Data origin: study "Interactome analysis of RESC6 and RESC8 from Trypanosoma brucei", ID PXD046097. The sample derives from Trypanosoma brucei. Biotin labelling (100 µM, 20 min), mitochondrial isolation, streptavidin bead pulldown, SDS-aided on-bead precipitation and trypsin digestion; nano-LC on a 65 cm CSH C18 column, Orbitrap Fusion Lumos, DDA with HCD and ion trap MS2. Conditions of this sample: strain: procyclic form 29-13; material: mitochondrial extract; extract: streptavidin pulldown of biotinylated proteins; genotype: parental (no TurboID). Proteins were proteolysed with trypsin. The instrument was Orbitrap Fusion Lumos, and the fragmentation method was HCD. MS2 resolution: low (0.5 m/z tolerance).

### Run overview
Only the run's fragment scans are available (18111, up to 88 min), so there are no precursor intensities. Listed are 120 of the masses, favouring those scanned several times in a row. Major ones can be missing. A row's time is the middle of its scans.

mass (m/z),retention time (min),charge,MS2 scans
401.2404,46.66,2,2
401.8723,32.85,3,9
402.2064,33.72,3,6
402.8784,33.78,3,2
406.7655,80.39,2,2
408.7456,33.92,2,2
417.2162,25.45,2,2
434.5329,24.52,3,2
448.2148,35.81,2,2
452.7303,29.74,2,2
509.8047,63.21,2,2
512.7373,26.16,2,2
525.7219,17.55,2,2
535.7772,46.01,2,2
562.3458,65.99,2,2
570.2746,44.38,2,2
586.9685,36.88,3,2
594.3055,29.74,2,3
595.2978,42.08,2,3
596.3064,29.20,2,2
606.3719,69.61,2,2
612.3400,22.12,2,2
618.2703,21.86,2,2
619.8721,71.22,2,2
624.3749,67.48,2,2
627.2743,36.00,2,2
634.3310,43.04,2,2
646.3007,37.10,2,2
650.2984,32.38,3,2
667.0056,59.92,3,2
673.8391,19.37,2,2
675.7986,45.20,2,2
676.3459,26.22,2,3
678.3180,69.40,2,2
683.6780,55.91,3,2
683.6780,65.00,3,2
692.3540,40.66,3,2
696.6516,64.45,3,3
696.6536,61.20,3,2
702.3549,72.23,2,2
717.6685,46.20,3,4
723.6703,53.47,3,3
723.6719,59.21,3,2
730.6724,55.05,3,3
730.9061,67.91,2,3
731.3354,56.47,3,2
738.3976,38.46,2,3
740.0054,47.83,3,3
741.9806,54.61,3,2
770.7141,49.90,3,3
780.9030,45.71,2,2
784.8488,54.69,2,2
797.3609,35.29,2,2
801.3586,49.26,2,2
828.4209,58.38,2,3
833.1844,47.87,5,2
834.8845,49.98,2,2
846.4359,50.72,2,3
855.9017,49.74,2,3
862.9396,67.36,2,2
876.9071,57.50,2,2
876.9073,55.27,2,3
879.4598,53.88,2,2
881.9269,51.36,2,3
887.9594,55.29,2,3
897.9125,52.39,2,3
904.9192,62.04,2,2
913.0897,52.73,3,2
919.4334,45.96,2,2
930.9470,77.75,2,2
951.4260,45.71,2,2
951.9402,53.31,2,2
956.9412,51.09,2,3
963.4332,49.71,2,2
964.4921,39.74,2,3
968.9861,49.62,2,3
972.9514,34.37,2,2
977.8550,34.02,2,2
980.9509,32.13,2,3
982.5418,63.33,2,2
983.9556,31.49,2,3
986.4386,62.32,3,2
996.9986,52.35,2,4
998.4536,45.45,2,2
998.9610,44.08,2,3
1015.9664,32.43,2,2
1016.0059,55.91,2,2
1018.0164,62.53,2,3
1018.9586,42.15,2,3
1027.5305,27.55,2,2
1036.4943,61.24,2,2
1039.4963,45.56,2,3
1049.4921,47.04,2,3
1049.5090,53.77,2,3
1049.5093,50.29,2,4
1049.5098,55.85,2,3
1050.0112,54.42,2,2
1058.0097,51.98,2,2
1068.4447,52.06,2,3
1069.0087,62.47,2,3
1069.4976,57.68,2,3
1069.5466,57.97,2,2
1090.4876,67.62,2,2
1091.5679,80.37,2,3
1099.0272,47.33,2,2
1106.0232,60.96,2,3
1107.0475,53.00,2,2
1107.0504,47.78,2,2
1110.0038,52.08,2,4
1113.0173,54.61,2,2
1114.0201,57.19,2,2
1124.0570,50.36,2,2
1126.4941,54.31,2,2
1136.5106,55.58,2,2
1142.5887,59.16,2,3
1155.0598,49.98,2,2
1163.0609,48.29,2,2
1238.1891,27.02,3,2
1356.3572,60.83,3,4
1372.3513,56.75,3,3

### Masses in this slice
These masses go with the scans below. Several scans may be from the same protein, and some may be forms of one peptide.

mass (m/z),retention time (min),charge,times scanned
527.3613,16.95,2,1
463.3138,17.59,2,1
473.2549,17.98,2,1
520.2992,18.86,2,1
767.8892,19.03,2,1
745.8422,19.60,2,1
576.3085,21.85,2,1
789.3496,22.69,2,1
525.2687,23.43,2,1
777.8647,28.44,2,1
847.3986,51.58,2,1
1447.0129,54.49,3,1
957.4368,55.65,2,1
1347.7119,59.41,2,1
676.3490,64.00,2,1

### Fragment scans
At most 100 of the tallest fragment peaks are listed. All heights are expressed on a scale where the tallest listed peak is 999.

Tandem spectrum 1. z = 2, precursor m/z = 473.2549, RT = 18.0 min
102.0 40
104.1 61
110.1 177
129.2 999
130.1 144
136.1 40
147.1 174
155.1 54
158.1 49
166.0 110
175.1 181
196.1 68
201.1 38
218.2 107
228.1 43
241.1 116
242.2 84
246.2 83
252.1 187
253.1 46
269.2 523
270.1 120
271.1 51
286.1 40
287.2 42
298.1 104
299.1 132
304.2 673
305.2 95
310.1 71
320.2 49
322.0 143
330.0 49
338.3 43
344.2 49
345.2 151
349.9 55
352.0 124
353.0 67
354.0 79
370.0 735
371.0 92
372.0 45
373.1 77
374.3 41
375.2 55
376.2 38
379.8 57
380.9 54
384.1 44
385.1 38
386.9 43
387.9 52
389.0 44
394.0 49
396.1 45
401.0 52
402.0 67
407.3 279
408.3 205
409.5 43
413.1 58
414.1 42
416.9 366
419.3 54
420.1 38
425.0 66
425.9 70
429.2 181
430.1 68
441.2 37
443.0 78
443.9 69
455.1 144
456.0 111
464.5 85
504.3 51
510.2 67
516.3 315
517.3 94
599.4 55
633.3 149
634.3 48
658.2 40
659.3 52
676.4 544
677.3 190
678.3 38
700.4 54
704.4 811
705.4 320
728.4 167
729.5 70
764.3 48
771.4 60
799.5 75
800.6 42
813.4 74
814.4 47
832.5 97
Hits:
* IKAEEEAR 50%
* LKAEEEAR 50%
Leucine and isoleucine cannot be told apart here.
Source protein: Kinetoplast DNA-associated protein (Tb07.30D13.380, Q57TX7)
Identified fragments, taking the likeliest candidate:
| m/z | ion |
|---|---|
| 175.1 | y1 |
| 246.2 | y2 |
| 375.2 | y3 |
| 504.3 | y4 |
| 633.3 | y5 |
| 704.4 | y6 |
| 832.5 | y7 |
| 416.9 | y7^2+ |
| 700.4 | b6 |
| 771.4 | b7 |
| 158.1 | y1-NH3 |
| 228.1 | y2-H2O |
| 464.5 | parent-H2O^2+ |
| 634.3 | y5 13C |
| 705.4 | y6 13C |

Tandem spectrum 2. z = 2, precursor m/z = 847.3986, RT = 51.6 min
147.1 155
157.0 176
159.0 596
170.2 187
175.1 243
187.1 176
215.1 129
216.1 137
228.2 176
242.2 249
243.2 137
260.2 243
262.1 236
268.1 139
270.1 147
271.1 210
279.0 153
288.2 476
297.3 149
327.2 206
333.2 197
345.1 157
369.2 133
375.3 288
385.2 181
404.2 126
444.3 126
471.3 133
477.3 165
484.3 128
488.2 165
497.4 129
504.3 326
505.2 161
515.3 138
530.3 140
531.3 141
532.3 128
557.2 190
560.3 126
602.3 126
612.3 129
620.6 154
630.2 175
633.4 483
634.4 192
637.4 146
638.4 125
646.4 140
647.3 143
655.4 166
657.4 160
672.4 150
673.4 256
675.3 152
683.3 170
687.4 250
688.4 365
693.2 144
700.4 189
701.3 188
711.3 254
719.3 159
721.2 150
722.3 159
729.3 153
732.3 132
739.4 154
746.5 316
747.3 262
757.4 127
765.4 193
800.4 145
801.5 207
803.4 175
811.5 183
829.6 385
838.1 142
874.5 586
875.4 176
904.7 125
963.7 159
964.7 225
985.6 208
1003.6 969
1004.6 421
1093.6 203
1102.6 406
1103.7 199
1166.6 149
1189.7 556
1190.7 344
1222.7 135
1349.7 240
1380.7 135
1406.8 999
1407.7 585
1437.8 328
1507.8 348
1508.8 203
Hits:
* WTGC[Carbamidomethyl]SVEQLEELSR 99%
Source protein: Uncharacterized protein (Tb03.27C5.274, Q57ZM4)
Identified fragments:
| m/z | ion |
|---|---|
| 175.1 | y1 |
| 262.1 | y2 |
| 375.3 | y3 |
| 504.3 | y4 |
| 633.4 | y5 |
| 746.5 | y6 |
| 874.5 | y7 |
| 1003.6 | y8 |
| 1102.6 | y9 |
| 1189.7 | y10 |
| 1349.7 | y11 |
| 675.3 | y11^2+ |
| 1406.8 | y12 |
| 1507.8 | y13 |
| 288.2 | b2 |
| 345.1 | b3 |
| 985.6 | y8-H2O |
| 270.1 | b2-H2O |
| 327.2 | b3-H2O |
| 673.4 | b6-H2O |
| 260.2 | a2 |
| 477.3 | a4 |
| 634.4 | y5 13C |
| 875.4 | y7 13C |
| 1004.6 | y8 13C |
| 1103.7 | y9 13C |
| 1407.7 | y12 13C |
| 1508.8 | y13 13C |

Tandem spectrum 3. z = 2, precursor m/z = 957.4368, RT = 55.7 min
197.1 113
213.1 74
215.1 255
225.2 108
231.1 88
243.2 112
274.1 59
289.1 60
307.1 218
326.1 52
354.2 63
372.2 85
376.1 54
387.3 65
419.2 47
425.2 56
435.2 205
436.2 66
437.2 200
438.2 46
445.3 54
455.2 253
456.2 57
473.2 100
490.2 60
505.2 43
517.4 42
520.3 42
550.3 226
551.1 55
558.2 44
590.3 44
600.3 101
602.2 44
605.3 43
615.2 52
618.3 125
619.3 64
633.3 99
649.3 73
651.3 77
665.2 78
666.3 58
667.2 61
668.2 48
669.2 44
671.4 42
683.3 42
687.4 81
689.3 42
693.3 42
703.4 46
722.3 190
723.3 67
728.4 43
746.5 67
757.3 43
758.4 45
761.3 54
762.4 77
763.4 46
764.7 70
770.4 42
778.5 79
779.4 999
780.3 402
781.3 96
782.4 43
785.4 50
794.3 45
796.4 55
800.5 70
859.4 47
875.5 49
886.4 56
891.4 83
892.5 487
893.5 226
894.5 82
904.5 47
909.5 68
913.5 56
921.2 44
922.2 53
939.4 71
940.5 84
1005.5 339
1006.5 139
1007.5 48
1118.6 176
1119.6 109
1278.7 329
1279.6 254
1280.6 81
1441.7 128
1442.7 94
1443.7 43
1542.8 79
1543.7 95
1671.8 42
Hits:
* EIETYC[Carbamidomethyl]LLIGGDDGAC[Carbamidomethyl]K 99%
Identified fragments:
| m/z | ion |
|---|---|
| 307.1 | y2 |
| 435.2 | y4 |
| 550.3 | y5 |
| 665.2 | y6 |
| 722.3 | y7 |
| 779.4 | y8 |
| 892.5 | y9 |
| 1005.5 | y10 |
| 1118.6 | y11 |
| 1278.7 | y12 |
| 1441.7 | y13 |
| 1542.8 | y14 |
| 1671.8 | y15 |
| 243.2 | b2 |
| 372.2 | b3 |
| 473.2 | b4 |
| 796.4 | b6 |
| 909.5 | b7 |
| 289.1 | y2-H2O |
| 761.3 | y8-H2O |
| 225.2 | b2-H2O |
| 354.2 | b3-H2O |
| 455.2 | b4-H2O |
| 618.3 | b5-H2O |
| 891.4 | b7-H2O |
| 215.1 | a2 |
| 445.3 | a4 |
| 436.2 | y4 13C |
| 551.1 | y5 13C |
| 723.3 | y7 13C |
| 780.3 | y8 13C |
| 893.5 | y9 13C |
| 1006.5 | y10 13C |
| 1119.6 | y11 13C |
| 1279.6 | y12 13C |
| 1442.7 | y13 13C |

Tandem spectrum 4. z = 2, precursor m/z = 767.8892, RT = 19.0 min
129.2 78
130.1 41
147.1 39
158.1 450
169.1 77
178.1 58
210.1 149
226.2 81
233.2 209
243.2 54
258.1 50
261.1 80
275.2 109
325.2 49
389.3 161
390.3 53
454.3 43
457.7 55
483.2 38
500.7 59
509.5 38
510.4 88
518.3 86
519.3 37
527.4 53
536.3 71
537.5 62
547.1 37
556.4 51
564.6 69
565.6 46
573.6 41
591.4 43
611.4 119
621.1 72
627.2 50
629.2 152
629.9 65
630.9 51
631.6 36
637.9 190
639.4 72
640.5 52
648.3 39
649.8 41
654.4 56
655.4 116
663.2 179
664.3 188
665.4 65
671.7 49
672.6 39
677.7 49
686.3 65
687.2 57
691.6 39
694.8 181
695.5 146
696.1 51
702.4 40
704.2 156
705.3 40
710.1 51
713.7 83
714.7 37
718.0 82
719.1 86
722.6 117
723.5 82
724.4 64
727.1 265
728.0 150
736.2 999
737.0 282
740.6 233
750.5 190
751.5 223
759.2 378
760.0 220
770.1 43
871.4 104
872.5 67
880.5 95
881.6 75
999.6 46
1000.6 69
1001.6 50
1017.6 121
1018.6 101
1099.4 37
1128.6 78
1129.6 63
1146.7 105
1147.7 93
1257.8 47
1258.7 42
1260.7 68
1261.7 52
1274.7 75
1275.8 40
Hits:
* M[Oxidation]IQEHTDKFNKK 99%
Source protein: Kinetoplastid membrane protein 11 (KMP-11/1, P69300)
Identified fragments:
| m/z | ion |
|---|---|
| 147.1 | y1 |
| 275.2 | y2 |
| 536.3 | y4 |
| 664.3 | y5 |
| 880.5 | y7 |
| 1017.6 | y8 |
| 1146.7 | y9 |
| 1274.7 | y10 |
| 637.9 | y10^2+ |
| 261.1 | b2 |
| 518.3 | b4 |
| 655.4 | b5 |
| 871.4 | b7 |
| 1260.7 | b10 |
| 129.2 | y1-H2O |
| 1000.6 | y8-NH3 |
| 1257.8 | y10-NH3 |
| 243.2 | b2-H2O |
| 233.2 | a2 |
| 627.2 | a5 |
| 389.3 | y3 or b3 |
| 694.8 | b11^2+ or y11^2+ |
| 759.2 | parent-H2O^2+ |
| 665.4 | y5 13C |
| 872.5 | b7 13C |
| 1001.6 | y8-NH3 13C |
| 1147.7 | y9 13C |
| 1258.7 | y10-NH3 13C |
| 1261.7 | b10 13C |
| 1275.8 | y10 13C |

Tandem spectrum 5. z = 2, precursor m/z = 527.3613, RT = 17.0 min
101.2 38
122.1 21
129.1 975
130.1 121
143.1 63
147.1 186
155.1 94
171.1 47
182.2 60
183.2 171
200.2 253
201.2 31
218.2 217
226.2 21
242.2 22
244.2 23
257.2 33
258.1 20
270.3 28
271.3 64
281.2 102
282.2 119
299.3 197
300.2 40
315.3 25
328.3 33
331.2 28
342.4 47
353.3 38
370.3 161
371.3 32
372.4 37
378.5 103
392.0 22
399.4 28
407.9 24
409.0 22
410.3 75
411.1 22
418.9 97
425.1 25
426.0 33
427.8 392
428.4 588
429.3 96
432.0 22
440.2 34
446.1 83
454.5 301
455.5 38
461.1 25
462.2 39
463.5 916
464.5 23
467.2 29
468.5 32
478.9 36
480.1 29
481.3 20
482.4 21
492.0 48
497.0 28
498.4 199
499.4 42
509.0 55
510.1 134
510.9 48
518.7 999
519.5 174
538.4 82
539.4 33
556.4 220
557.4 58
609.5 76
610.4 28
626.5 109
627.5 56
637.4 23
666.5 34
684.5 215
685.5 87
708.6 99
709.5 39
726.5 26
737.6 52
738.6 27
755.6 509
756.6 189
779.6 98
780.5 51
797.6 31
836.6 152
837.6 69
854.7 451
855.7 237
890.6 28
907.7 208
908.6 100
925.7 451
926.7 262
Hits:
* KAVAKKPLAK 99%
Source protein: Histone H1 (H1B80, Q9N6S6)
Identified fragments:
| m/z | ion |
|---|---|
| 147.1 | y1 |
| 218.2 | y2 |
| 331.2 | y3 |
| 428.4 | y4 |
| 556.4 | y5 |
| 684.5 | y6 |
| 755.6 | y7 |
| 378.5 | y7^2+ |
| 854.7 | y8 |
| 427.8 | y8^2+ |
| 925.7 | y9 |
| 463.5 | y9^2+ |
| 200.2 | b2 |
| 299.3 | b3 |
| 370.3 | b4 |
| 498.4 | b5 |
| 626.5 | b6 |
| 836.6 | b8 |
| 907.7 | b9 |
| 454.5 | b9^2+ |
| 129.1 | y1-H2O |
| 410.3 | y4-H2O |
| 538.4 | y5-H2O |
| 666.5 | y6-H2O |
| 182.2 | b2-H2O |
| 183.2 | b2-NH3 |
| 281.2 | b3-H2O |
| 282.2 | b3-NH3 |
| 353.3 | b4-NH3 |
| 609.5 | b6-NH3 |
| 890.6 | b9-NH3 |
| 101.2 | a1 |
| 271.3 | a3 |
| 518.7 | parent-H2O^2+ |
| 371.3 | b4 13C |
| 429.3 | y4 13C |
| 499.4 | b5 13C |
| 557.4 | y5 13C |
| 610.4 | b6-NH3 13C |
| 627.5 | b6 13C |
| 685.5 | y6 13C |
| 756.6 | y7 13C |
| 855.7 | y8 13C |
| 926.7 | y9 13C |

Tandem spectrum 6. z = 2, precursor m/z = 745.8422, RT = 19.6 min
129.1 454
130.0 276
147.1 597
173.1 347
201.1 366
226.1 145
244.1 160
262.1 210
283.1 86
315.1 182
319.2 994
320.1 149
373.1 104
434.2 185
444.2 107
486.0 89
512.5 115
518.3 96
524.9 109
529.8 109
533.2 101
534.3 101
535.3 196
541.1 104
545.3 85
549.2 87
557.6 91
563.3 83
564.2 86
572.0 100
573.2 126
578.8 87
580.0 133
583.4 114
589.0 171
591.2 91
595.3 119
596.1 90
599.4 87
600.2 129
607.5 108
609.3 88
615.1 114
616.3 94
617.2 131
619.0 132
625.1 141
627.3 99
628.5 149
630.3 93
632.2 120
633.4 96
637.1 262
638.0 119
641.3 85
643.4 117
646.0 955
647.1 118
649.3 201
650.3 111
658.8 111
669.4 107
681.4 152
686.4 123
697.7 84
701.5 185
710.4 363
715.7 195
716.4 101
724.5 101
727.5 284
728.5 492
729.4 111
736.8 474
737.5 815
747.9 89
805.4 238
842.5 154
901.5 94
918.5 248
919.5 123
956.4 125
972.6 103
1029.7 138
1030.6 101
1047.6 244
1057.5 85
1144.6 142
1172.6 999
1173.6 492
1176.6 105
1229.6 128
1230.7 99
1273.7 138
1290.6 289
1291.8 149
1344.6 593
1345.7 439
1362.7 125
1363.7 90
Hits:
* AENEELRNTDGDK 99%
Source protein: Flagellar attachment zone protein 1 conserved domain-containing protein (Tb07.28B13.760, Q57WE8)
Identified fragments:
| m/z | ion |
|---|---|
| 147.1 | y1 |
| 262.1 | y2 |
| 319.2 | y3 |
| 434.2 | y4 |
| 535.3 | y5 |
| 649.3 | y6 |
| 805.4 | y7 |
| 918.5 | y8 |
| 1047.6 | y9 |
| 1176.6 | y10 |
| 589.0 | y10^2+ |
| 1290.6 | y11 |
| 646.0 | y11^2+ |
| 710.4 | y12^2+ |
| 201.1 | b2 |
| 315.1 | b3 |
| 444.2 | b4 |
| 573.2 | b5 |
| 686.4 | b6 |
| 842.5 | b7 |
| 956.4 | b8 |
| 1057.5 | b9 |
| 1172.6 | b10 |
| 1229.6 | b11 |
| 1344.6 | b12 |
| 129.1 | y1-H2O |
| 518.3 | y5-NH3 |
| 632.2 | y6-NH3 |
| 901.5 | y8-NH3 |
| 173.1 | a2 |
| 545.3 | a5 |
| 736.8 | parent-H2O^2+ |
| 650.3 | y6 13C |
| 919.5 | y8 13C |
| 1173.6 | b10 13C |
| 1230.7 | b11 13C |
| 1291.8 | y11 13C |
| 1345.7 | b12 13C |

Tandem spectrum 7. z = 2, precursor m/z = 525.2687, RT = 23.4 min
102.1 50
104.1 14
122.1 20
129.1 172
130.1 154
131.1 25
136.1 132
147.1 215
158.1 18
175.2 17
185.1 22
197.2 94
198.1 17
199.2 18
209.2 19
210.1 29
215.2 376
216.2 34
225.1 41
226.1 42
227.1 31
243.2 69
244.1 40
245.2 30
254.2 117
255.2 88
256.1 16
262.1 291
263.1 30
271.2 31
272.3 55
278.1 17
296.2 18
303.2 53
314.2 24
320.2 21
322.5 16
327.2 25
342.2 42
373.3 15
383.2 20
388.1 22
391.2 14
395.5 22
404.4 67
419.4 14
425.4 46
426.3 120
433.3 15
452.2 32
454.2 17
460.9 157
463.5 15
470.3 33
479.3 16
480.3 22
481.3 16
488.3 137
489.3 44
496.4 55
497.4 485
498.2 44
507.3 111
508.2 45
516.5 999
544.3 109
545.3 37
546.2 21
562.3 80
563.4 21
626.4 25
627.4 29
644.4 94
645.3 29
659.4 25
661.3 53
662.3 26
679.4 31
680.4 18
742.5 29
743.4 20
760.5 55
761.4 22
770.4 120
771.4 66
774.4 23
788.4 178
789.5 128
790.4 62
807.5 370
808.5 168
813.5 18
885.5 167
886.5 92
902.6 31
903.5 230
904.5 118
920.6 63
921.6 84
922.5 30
Hits:
* ELYRPEDK 99%
Source protein: 73 kDa paraflagellar rod protein (PFRC, Q26789)
Identified fragments:
| m/z | ion |
|---|---|
| 147.1 | y1 |
| 262.1 | y2 |
| 391.2 | y3 |
| 488.3 | y4 |
| 644.4 | y5 |
| 807.5 | y6 |
| 920.6 | y7 |
| 460.9 | y7^2+ |
| 243.2 | b2 |
| 562.3 | b4 |
| 659.4 | b5 |
| 788.4 | b6 |
| 903.5 | b7 |
| 129.1 | y1-H2O |
| 470.3 | y4-H2O |
| 626.4 | y5-H2O |
| 627.4 | y5-NH3 |
| 902.6 | y7-H2O |
| 225.1 | b2-H2O |
| 544.3 | b4-H2O |
| 770.4 | b6-H2O |
| 885.5 | b7-H2O |
| 102.1 | a1 |
| 215.2 | a2 |
| 760.5 | a6 |
| 516.5 | parent-H2O^2+ |
| 136.1 | imm(Y) |
| 489.3 | y4 13C |
| 563.4 | b4 13C |
| 645.3 | y5 13C |
| 808.5 | y6 13C |
| 904.5 | b7 13C |

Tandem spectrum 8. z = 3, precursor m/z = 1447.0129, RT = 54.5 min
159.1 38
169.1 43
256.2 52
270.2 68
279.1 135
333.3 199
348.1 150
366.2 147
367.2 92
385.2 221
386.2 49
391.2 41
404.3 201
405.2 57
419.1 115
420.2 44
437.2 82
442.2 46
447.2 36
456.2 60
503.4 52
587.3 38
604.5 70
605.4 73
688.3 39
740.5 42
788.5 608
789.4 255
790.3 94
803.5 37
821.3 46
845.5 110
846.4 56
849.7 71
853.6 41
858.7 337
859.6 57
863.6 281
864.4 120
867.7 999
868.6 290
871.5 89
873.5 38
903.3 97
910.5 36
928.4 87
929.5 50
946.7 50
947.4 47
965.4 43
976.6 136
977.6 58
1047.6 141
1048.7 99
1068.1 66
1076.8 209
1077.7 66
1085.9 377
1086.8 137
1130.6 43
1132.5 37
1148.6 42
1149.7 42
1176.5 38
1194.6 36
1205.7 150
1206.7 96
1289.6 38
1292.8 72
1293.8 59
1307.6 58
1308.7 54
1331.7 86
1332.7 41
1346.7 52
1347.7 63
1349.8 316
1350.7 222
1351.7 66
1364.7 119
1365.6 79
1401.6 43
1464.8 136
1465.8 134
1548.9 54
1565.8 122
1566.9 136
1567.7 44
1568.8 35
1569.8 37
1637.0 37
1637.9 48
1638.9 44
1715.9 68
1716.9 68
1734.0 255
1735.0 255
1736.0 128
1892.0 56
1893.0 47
Hits: not identified

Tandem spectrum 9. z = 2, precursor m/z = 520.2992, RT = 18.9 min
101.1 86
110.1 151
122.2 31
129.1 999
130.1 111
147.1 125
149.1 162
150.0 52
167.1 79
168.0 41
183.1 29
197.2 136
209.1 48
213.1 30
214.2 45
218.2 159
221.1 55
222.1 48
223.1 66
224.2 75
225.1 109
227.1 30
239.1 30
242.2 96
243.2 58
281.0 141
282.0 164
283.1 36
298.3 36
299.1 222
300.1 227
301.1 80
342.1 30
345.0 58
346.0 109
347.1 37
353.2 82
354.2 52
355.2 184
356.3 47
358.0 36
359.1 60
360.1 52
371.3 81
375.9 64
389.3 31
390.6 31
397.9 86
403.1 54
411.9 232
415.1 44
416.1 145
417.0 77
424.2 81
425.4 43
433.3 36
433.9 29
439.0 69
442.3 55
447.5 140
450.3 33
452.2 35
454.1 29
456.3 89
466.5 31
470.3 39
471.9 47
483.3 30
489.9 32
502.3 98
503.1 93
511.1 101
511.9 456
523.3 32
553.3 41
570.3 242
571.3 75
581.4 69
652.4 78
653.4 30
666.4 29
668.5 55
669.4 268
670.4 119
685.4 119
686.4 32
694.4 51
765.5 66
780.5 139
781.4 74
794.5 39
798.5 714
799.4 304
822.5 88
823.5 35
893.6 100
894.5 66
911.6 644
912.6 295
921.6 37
Hits:
* KLEVSQHAK 99%
Source protein: 60S ribosomal protein L37a, putative (Tb10.100.0110, Q38AW9)
Identified fragments:
| m/z | ion |
|---|---|
| 147.1 | y1 |
| 218.2 | y2 |
| 355.2 | y3 |
| 483.3 | y4 |
| 570.3 | y5 |
| 669.4 | y6 |
| 798.5 | y7 |
| 911.6 | y8 |
| 456.3 | y8^2+ |
| 242.2 | b2 |
| 371.3 | b3 |
| 470.3 | b4 |
| 685.4 | b6 |
| 822.5 | b7 |
| 411.9 | b7^2+ |
| 893.6 | b8 |
| 129.1 | y1-H2O |
| 553.3 | y5-NH3 |
| 652.4 | y6-NH3 |
| 780.5 | y7-H2O |
| 224.2 | b2-H2O |
| 225.1 | b2-NH3 |
| 353.2 | b3-H2O |
| 452.2 | b4-H2O |
| 668.5 | b6-NH3 |
| 101.1 | a1 |
| 214.2 | a2 |
| 442.3 | a4 |
| 794.5 | a7 |
| 447.5 | b8^2+ or y8-H2O^2+ |
| 110.1 | imm(H) |
| 356.3 | y3 13C |
| 571.3 | y5 13C |
| 653.4 | y6-NH3 13C |
| 670.4 | y6 13C |
| 686.4 | b6 13C |
| 799.4 | y7 13C |
| 823.5 | b7 13C |
| 912.6 | y8 13C |

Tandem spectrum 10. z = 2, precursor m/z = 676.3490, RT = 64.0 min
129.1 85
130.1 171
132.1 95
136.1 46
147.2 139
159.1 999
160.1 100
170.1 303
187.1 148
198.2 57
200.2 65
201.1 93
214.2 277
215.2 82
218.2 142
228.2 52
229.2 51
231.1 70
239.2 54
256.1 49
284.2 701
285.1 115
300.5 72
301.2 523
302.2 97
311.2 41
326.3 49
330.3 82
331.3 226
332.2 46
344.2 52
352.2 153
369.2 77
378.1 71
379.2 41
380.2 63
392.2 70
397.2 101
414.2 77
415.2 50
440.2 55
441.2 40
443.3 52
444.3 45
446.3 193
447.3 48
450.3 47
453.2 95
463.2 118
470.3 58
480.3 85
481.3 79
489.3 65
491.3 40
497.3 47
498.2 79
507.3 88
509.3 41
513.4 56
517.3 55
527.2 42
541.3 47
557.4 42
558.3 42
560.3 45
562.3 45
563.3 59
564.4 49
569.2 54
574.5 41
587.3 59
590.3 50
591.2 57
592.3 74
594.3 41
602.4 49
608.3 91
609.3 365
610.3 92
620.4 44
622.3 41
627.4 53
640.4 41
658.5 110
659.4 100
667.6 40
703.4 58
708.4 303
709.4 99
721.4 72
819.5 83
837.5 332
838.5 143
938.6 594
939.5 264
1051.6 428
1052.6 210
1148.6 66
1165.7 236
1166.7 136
Hits:
* WNLTEVYDLAK 99%
Source protein: 73 kDa paraflagellar rod protein (PFRC, Q26789)
Identified fragments:
| m/z | ion |
|---|---|
| 147.2 | y1 |
| 218.2 | y2 |
| 331.3 | y3 |
| 446.3 | y4 |
| 609.3 | y5 |
| 708.4 | y6 |
| 837.5 | y7 |
| 938.6 | y8 |
| 1051.6 | y9 |
| 1165.7 | y10 |
| 301.2 | b2 |
| 414.2 | b3 |
| 129.1 | y1-H2O |
| 130.1 | y1-NH3 |
| 200.2 | y2-H2O |
| 201.1 | y2-NH3 |
| 592.3 | y5-NH3 |
| 819.5 | y7-H2O |
| 1148.6 | y10-NH3 |
| 284.2 | b2-NH3 |
| 397.2 | b3-NH3 |
| 497.3 | b4-H2O |
| 498.2 | b4-NH3 |
| 136.1 | imm(Y) |
| 447.3 | y4 13C |
| 610.3 | y5 13C |
| 709.4 | y6 13C |
| 838.5 | y7 13C |
| 939.5 | y8 13C |
| 1052.6 | y9 13C |
| 1166.7 | y10 13C |

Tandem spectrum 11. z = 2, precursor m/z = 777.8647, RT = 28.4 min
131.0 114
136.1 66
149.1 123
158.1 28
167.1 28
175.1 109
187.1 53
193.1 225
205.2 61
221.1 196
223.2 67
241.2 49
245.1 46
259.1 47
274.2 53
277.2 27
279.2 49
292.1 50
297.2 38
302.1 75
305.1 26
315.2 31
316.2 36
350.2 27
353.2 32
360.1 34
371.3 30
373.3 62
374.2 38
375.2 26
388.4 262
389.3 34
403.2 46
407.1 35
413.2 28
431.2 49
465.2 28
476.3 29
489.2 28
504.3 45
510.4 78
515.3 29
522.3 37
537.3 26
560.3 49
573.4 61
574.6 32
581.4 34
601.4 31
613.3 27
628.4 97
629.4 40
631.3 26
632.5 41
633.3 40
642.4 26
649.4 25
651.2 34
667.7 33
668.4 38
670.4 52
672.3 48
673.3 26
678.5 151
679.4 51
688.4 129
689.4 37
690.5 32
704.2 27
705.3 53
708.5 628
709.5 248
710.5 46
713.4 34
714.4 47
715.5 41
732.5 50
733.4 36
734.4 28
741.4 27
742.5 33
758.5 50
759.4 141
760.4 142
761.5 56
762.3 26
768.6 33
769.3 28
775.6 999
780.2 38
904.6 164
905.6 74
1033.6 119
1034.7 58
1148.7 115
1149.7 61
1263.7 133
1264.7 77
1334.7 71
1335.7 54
Hits:
* GYADDEEPPAHVVR 99%
Source protein: Flagellum targeting protein kharon1 (Tb10.6k15.1500, Q38A80)
Identified fragments:
| m/z | ion |
|---|---|
| 175.1 | y1 |
| 373.3 | y3 |
| 510.4 | y4 |
| 581.4 | y5 |
| 678.5 | y6 |
| 775.6 | y7 |
| 388.4 | y7^2+ |
| 904.6 | y8 |
| 1033.6 | y9 |
| 1148.7 | y10 |
| 1263.7 | y11 |
| 1334.7 | y12 |
| 221.1 | b2 |
| 292.1 | b3 |
| 407.1 | b4 |
| 522.3 | b5 |
| 651.2 | b6 |
| 158.1 | y1-NH3 |
| 758.5 | y7-NH3 |
| 504.3 | b5-H2O |
| 193.1 | a2 |
| 136.1 | imm(Y) |
| 679.4 | y6 13C |
| 905.6 | y8 13C |
| 1034.7 | y9 13C |
| 1149.7 | y10 13C |
| 1264.7 | y11 13C |
| 1335.7 | y12 13C |

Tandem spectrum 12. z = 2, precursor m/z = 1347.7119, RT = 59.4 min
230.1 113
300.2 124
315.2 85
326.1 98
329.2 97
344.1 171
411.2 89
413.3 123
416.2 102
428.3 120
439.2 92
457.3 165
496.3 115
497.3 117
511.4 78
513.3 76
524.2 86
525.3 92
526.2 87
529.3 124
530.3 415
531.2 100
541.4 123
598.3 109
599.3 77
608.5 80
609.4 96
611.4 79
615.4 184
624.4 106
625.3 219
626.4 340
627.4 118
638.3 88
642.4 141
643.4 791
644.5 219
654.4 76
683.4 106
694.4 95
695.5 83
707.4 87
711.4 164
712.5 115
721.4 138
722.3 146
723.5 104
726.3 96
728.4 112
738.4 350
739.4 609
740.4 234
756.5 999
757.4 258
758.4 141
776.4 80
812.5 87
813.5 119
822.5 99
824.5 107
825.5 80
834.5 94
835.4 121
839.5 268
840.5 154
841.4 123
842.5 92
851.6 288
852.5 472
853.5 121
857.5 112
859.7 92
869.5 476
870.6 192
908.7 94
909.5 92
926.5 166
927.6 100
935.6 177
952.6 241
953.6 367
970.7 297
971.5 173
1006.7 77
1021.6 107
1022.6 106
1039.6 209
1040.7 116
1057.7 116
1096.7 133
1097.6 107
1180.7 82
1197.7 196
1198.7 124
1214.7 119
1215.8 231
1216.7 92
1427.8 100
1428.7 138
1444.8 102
Hits: unidentified

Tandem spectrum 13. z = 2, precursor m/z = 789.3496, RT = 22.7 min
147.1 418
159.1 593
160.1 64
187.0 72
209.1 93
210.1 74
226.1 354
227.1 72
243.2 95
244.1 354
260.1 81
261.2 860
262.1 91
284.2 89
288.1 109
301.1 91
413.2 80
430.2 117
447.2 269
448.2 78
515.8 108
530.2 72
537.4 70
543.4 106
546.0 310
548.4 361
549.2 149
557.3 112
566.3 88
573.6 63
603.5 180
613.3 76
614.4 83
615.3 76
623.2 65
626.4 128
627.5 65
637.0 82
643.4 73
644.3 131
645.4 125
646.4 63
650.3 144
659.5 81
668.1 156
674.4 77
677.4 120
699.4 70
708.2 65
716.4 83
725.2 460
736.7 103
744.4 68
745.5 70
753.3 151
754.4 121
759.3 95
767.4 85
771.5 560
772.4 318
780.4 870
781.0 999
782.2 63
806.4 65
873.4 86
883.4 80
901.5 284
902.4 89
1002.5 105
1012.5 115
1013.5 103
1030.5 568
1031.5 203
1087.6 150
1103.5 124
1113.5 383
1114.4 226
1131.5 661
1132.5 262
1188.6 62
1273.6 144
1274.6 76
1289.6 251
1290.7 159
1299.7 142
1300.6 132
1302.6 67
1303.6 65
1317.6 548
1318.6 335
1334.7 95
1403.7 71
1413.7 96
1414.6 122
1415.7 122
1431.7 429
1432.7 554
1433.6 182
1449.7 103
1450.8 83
Hits:
* ENEDRQEETWNK 99%
Source protein: 73 kDa paraflagellar rod protein (PFRC, Q26789)
Identified fragments:
| m/z | ion |
|---|---|
| 147.1 | y1 |
| 261.2 | y2 |
| 447.2 | y3 |
| 548.4 | y4 |
| 677.4 | y5 |
| 806.4 | y6 |
| 546.0 | y8^2+ |
| 603.5 | y9^2+ |
| 1334.7 | y10 |
| 668.1 | y10^2+ |
| 725.2 | y11^2+ |
| 244.1 | b2 |
| 644.3 | b5 |
| 901.5 | b7 |
| 1030.5 | b8 |
| 515.8 | b8^2+ |
| 1131.5 | b9 |
| 566.3 | b9^2+ |
| 1317.6 | b10 |
| 1431.7 | b11 |
| 243.2 | y2-H2O |
| 430.2 | y3-NH3 |
| 1188.6 | y9-NH3 |
| 226.1 | b2-H2O |
| 626.4 | b5-H2O |
| 883.4 | b7-H2O |
| 1012.5 | b8-H2O |
| 1113.5 | b9-H2O |
| 1299.7 | b10-H2O |
| 1414.6 | b11-NH3 |
| 744.4 | a6 |
| 873.4 | a7 |
| 1002.5 | a8 |
| 1103.5 | a9 |
| 1289.6 | a10 |
| 1403.7 | a11 |
| 780.4 | parent-H2O^2+ |
| 159.1 | imm(W) |
| 448.2 | y3 13C |
| 549.2 | y4 13C |
| 627.5 | b5-H2O 13C |
| 902.4 | b7 13C |
| 1031.5 | b8 13C |
| 1114.4 | b9-H2O 13C |
| 1132.5 | b9 13C |
| 1318.6 | b10 13C |
| 1415.7 | b11-NH3 13C |

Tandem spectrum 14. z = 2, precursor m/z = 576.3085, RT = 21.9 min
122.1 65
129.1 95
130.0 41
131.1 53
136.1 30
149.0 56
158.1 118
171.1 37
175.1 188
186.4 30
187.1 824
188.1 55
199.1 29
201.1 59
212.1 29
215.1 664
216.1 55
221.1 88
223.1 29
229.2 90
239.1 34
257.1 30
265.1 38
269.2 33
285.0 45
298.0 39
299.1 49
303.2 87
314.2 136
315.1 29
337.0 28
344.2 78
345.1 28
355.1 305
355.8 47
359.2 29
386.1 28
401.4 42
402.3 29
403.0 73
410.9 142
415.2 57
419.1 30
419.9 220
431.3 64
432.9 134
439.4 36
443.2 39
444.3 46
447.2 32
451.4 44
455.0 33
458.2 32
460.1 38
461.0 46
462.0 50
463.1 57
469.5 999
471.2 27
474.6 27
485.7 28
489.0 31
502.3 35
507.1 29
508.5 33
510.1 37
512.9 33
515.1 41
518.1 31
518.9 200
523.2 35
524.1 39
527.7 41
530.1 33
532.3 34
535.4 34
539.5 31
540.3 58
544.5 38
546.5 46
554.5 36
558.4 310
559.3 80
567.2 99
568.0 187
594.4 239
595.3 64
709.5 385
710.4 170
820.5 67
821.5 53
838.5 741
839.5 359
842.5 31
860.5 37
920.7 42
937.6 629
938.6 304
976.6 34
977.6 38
Hits:
* DVVEDYKKR 99%
Identified fragments:
| m/z | ion |
|---|---|
| 175.1 | y1 |
| 303.2 | y2 |
| 431.3 | y3 |
| 594.4 | y4 |
| 709.5 | y5 |
| 355.1 | y5^2+ |
| 838.5 | y6 |
| 419.9 | y6^2+ |
| 937.6 | y7 |
| 469.5 | y7^2+ |
| 518.9 | y8^2+ |
| 215.1 | b2 |
| 314.2 | b3 |
| 443.2 | b4 |
| 558.4 | b5 |
| 977.6 | b8 |
| 158.1 | y1-NH3 |
| 820.5 | y6-H2O |
| 410.9 | y6-H2O^2+ |
| 540.3 | b5-H2O |
| 187.1 | a2 |
| 567.2 | parent-H2O^2+ |
| 136.1 | imm(Y) |
| 559.3 | b5 13C |
| 595.3 | y4 13C |
| 710.4 | y5 13C |
| 839.5 | y6 13C |
| 938.6 | y7 13C |

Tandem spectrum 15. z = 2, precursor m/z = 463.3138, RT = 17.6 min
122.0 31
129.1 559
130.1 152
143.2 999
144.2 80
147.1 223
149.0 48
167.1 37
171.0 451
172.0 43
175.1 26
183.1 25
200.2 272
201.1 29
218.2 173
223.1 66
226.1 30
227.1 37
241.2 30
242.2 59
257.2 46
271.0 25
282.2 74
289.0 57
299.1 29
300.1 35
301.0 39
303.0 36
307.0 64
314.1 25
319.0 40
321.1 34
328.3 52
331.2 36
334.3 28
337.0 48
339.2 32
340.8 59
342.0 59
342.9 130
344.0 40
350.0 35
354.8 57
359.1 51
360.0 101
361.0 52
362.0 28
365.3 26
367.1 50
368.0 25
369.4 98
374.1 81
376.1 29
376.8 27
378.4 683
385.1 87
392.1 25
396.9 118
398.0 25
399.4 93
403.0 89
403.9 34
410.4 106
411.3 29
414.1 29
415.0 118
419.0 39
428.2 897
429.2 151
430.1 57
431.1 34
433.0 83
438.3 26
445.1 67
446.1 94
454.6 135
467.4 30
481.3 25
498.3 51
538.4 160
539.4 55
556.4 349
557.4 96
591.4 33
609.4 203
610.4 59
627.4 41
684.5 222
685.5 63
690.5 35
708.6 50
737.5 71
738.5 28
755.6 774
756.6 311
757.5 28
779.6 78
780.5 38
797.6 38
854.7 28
Relative to scan 5, this peptide measures about 128.10 Da lighter. The peaks in common include scan 5's y2, y3, y4, y5, y6, y7, y7^2+ and y8. Moved by the same mass: that scan's b3 to 171.0 (b2 here), b4 to 242.2 (b3 here), b6 to 498.3 (b5 here), b8 to 708.6 (b7 here), b9 to 779.6 (b8 here).
Hits:
* AVAKKPLAK 99%
Source protein: Histone H1 (H1B80, Q9N6S6)
Identified fragments:
| m/z | ion |
|---|---|
| 147.1 | y1 |
| 218.2 | y2 |
| 331.2 | y3 |
| 428.2 | y4 |
| 556.4 | y5 |
| 684.5 | y6 |
| 342.9 | y6^2+ |
| 755.6 | y7 |
| 378.4 | y7^2+ |
| 854.7 | y8 |
| 171.0 | b2 |
| 242.2 | b3 |
| 498.3 | b5 |
| 708.6 | b7 |
| 779.6 | b8 |
| 129.1 | y1-H2O |
| 200.2 | y2-H2O |
| 690.5 | b7-H2O |
| 143.2 | a2 |
| 454.6 | parent-H2O^2+ |
| 429.2 | y4 13C |
| 557.4 | y5 13C |
| 685.5 | y6 13C |
| 756.6 | y7 13C |
| 780.5 | b8 13C |

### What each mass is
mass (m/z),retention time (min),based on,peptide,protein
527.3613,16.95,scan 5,KAVAKKPLAK,H1B80
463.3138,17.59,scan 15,AVAKKPLAK,H1B80
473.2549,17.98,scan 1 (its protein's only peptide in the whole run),IKAEEEAR (I or L uncertain),Tb07.30D13.380 (rests on one peptide)
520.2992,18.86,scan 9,KLEVSQHAK,"60S ribosomal protein L37a, putative (Q38AW9)"
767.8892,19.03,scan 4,M[Oxidation]IQEHTDKFNKK,KMP-11/1
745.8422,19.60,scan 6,AENEELRNTDGDK,Tb07.28B13.760
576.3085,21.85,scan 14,DVVEDYKKR,-
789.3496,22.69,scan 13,ENEDRQEETWNK,PFRC
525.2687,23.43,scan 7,ELYRPEDK,PFRC
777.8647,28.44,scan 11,GYADDEEPPAHVVR,Flagellum targeting protein kharon1 (Q38A80)
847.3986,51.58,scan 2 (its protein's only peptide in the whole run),WTGC[Carbamidomethyl]SVEQLEELSR,Tb03.27C5.274 (rests on one peptide)
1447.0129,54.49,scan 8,unassigned,-
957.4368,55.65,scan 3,EIETYC[Carbamidomethyl]LLIGGDDGAC[Carbamidomethyl]K,-
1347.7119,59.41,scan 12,unassigned,-
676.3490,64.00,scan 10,WNLTEVYDLAK,PFRC

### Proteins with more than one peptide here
- Scans 5 and 15: 2 peptides of Histone H1 (H1B80, Q9N6S6). These scans cover residues 34-43 of its 80 residues.
- Scans 7, 10 and 13: 3 peptides of 73 kDa paraflagellar rod protein (PFRC, Q26789). These scans cover residues 70-80, 93-100 and 314-325 of its 595 residues.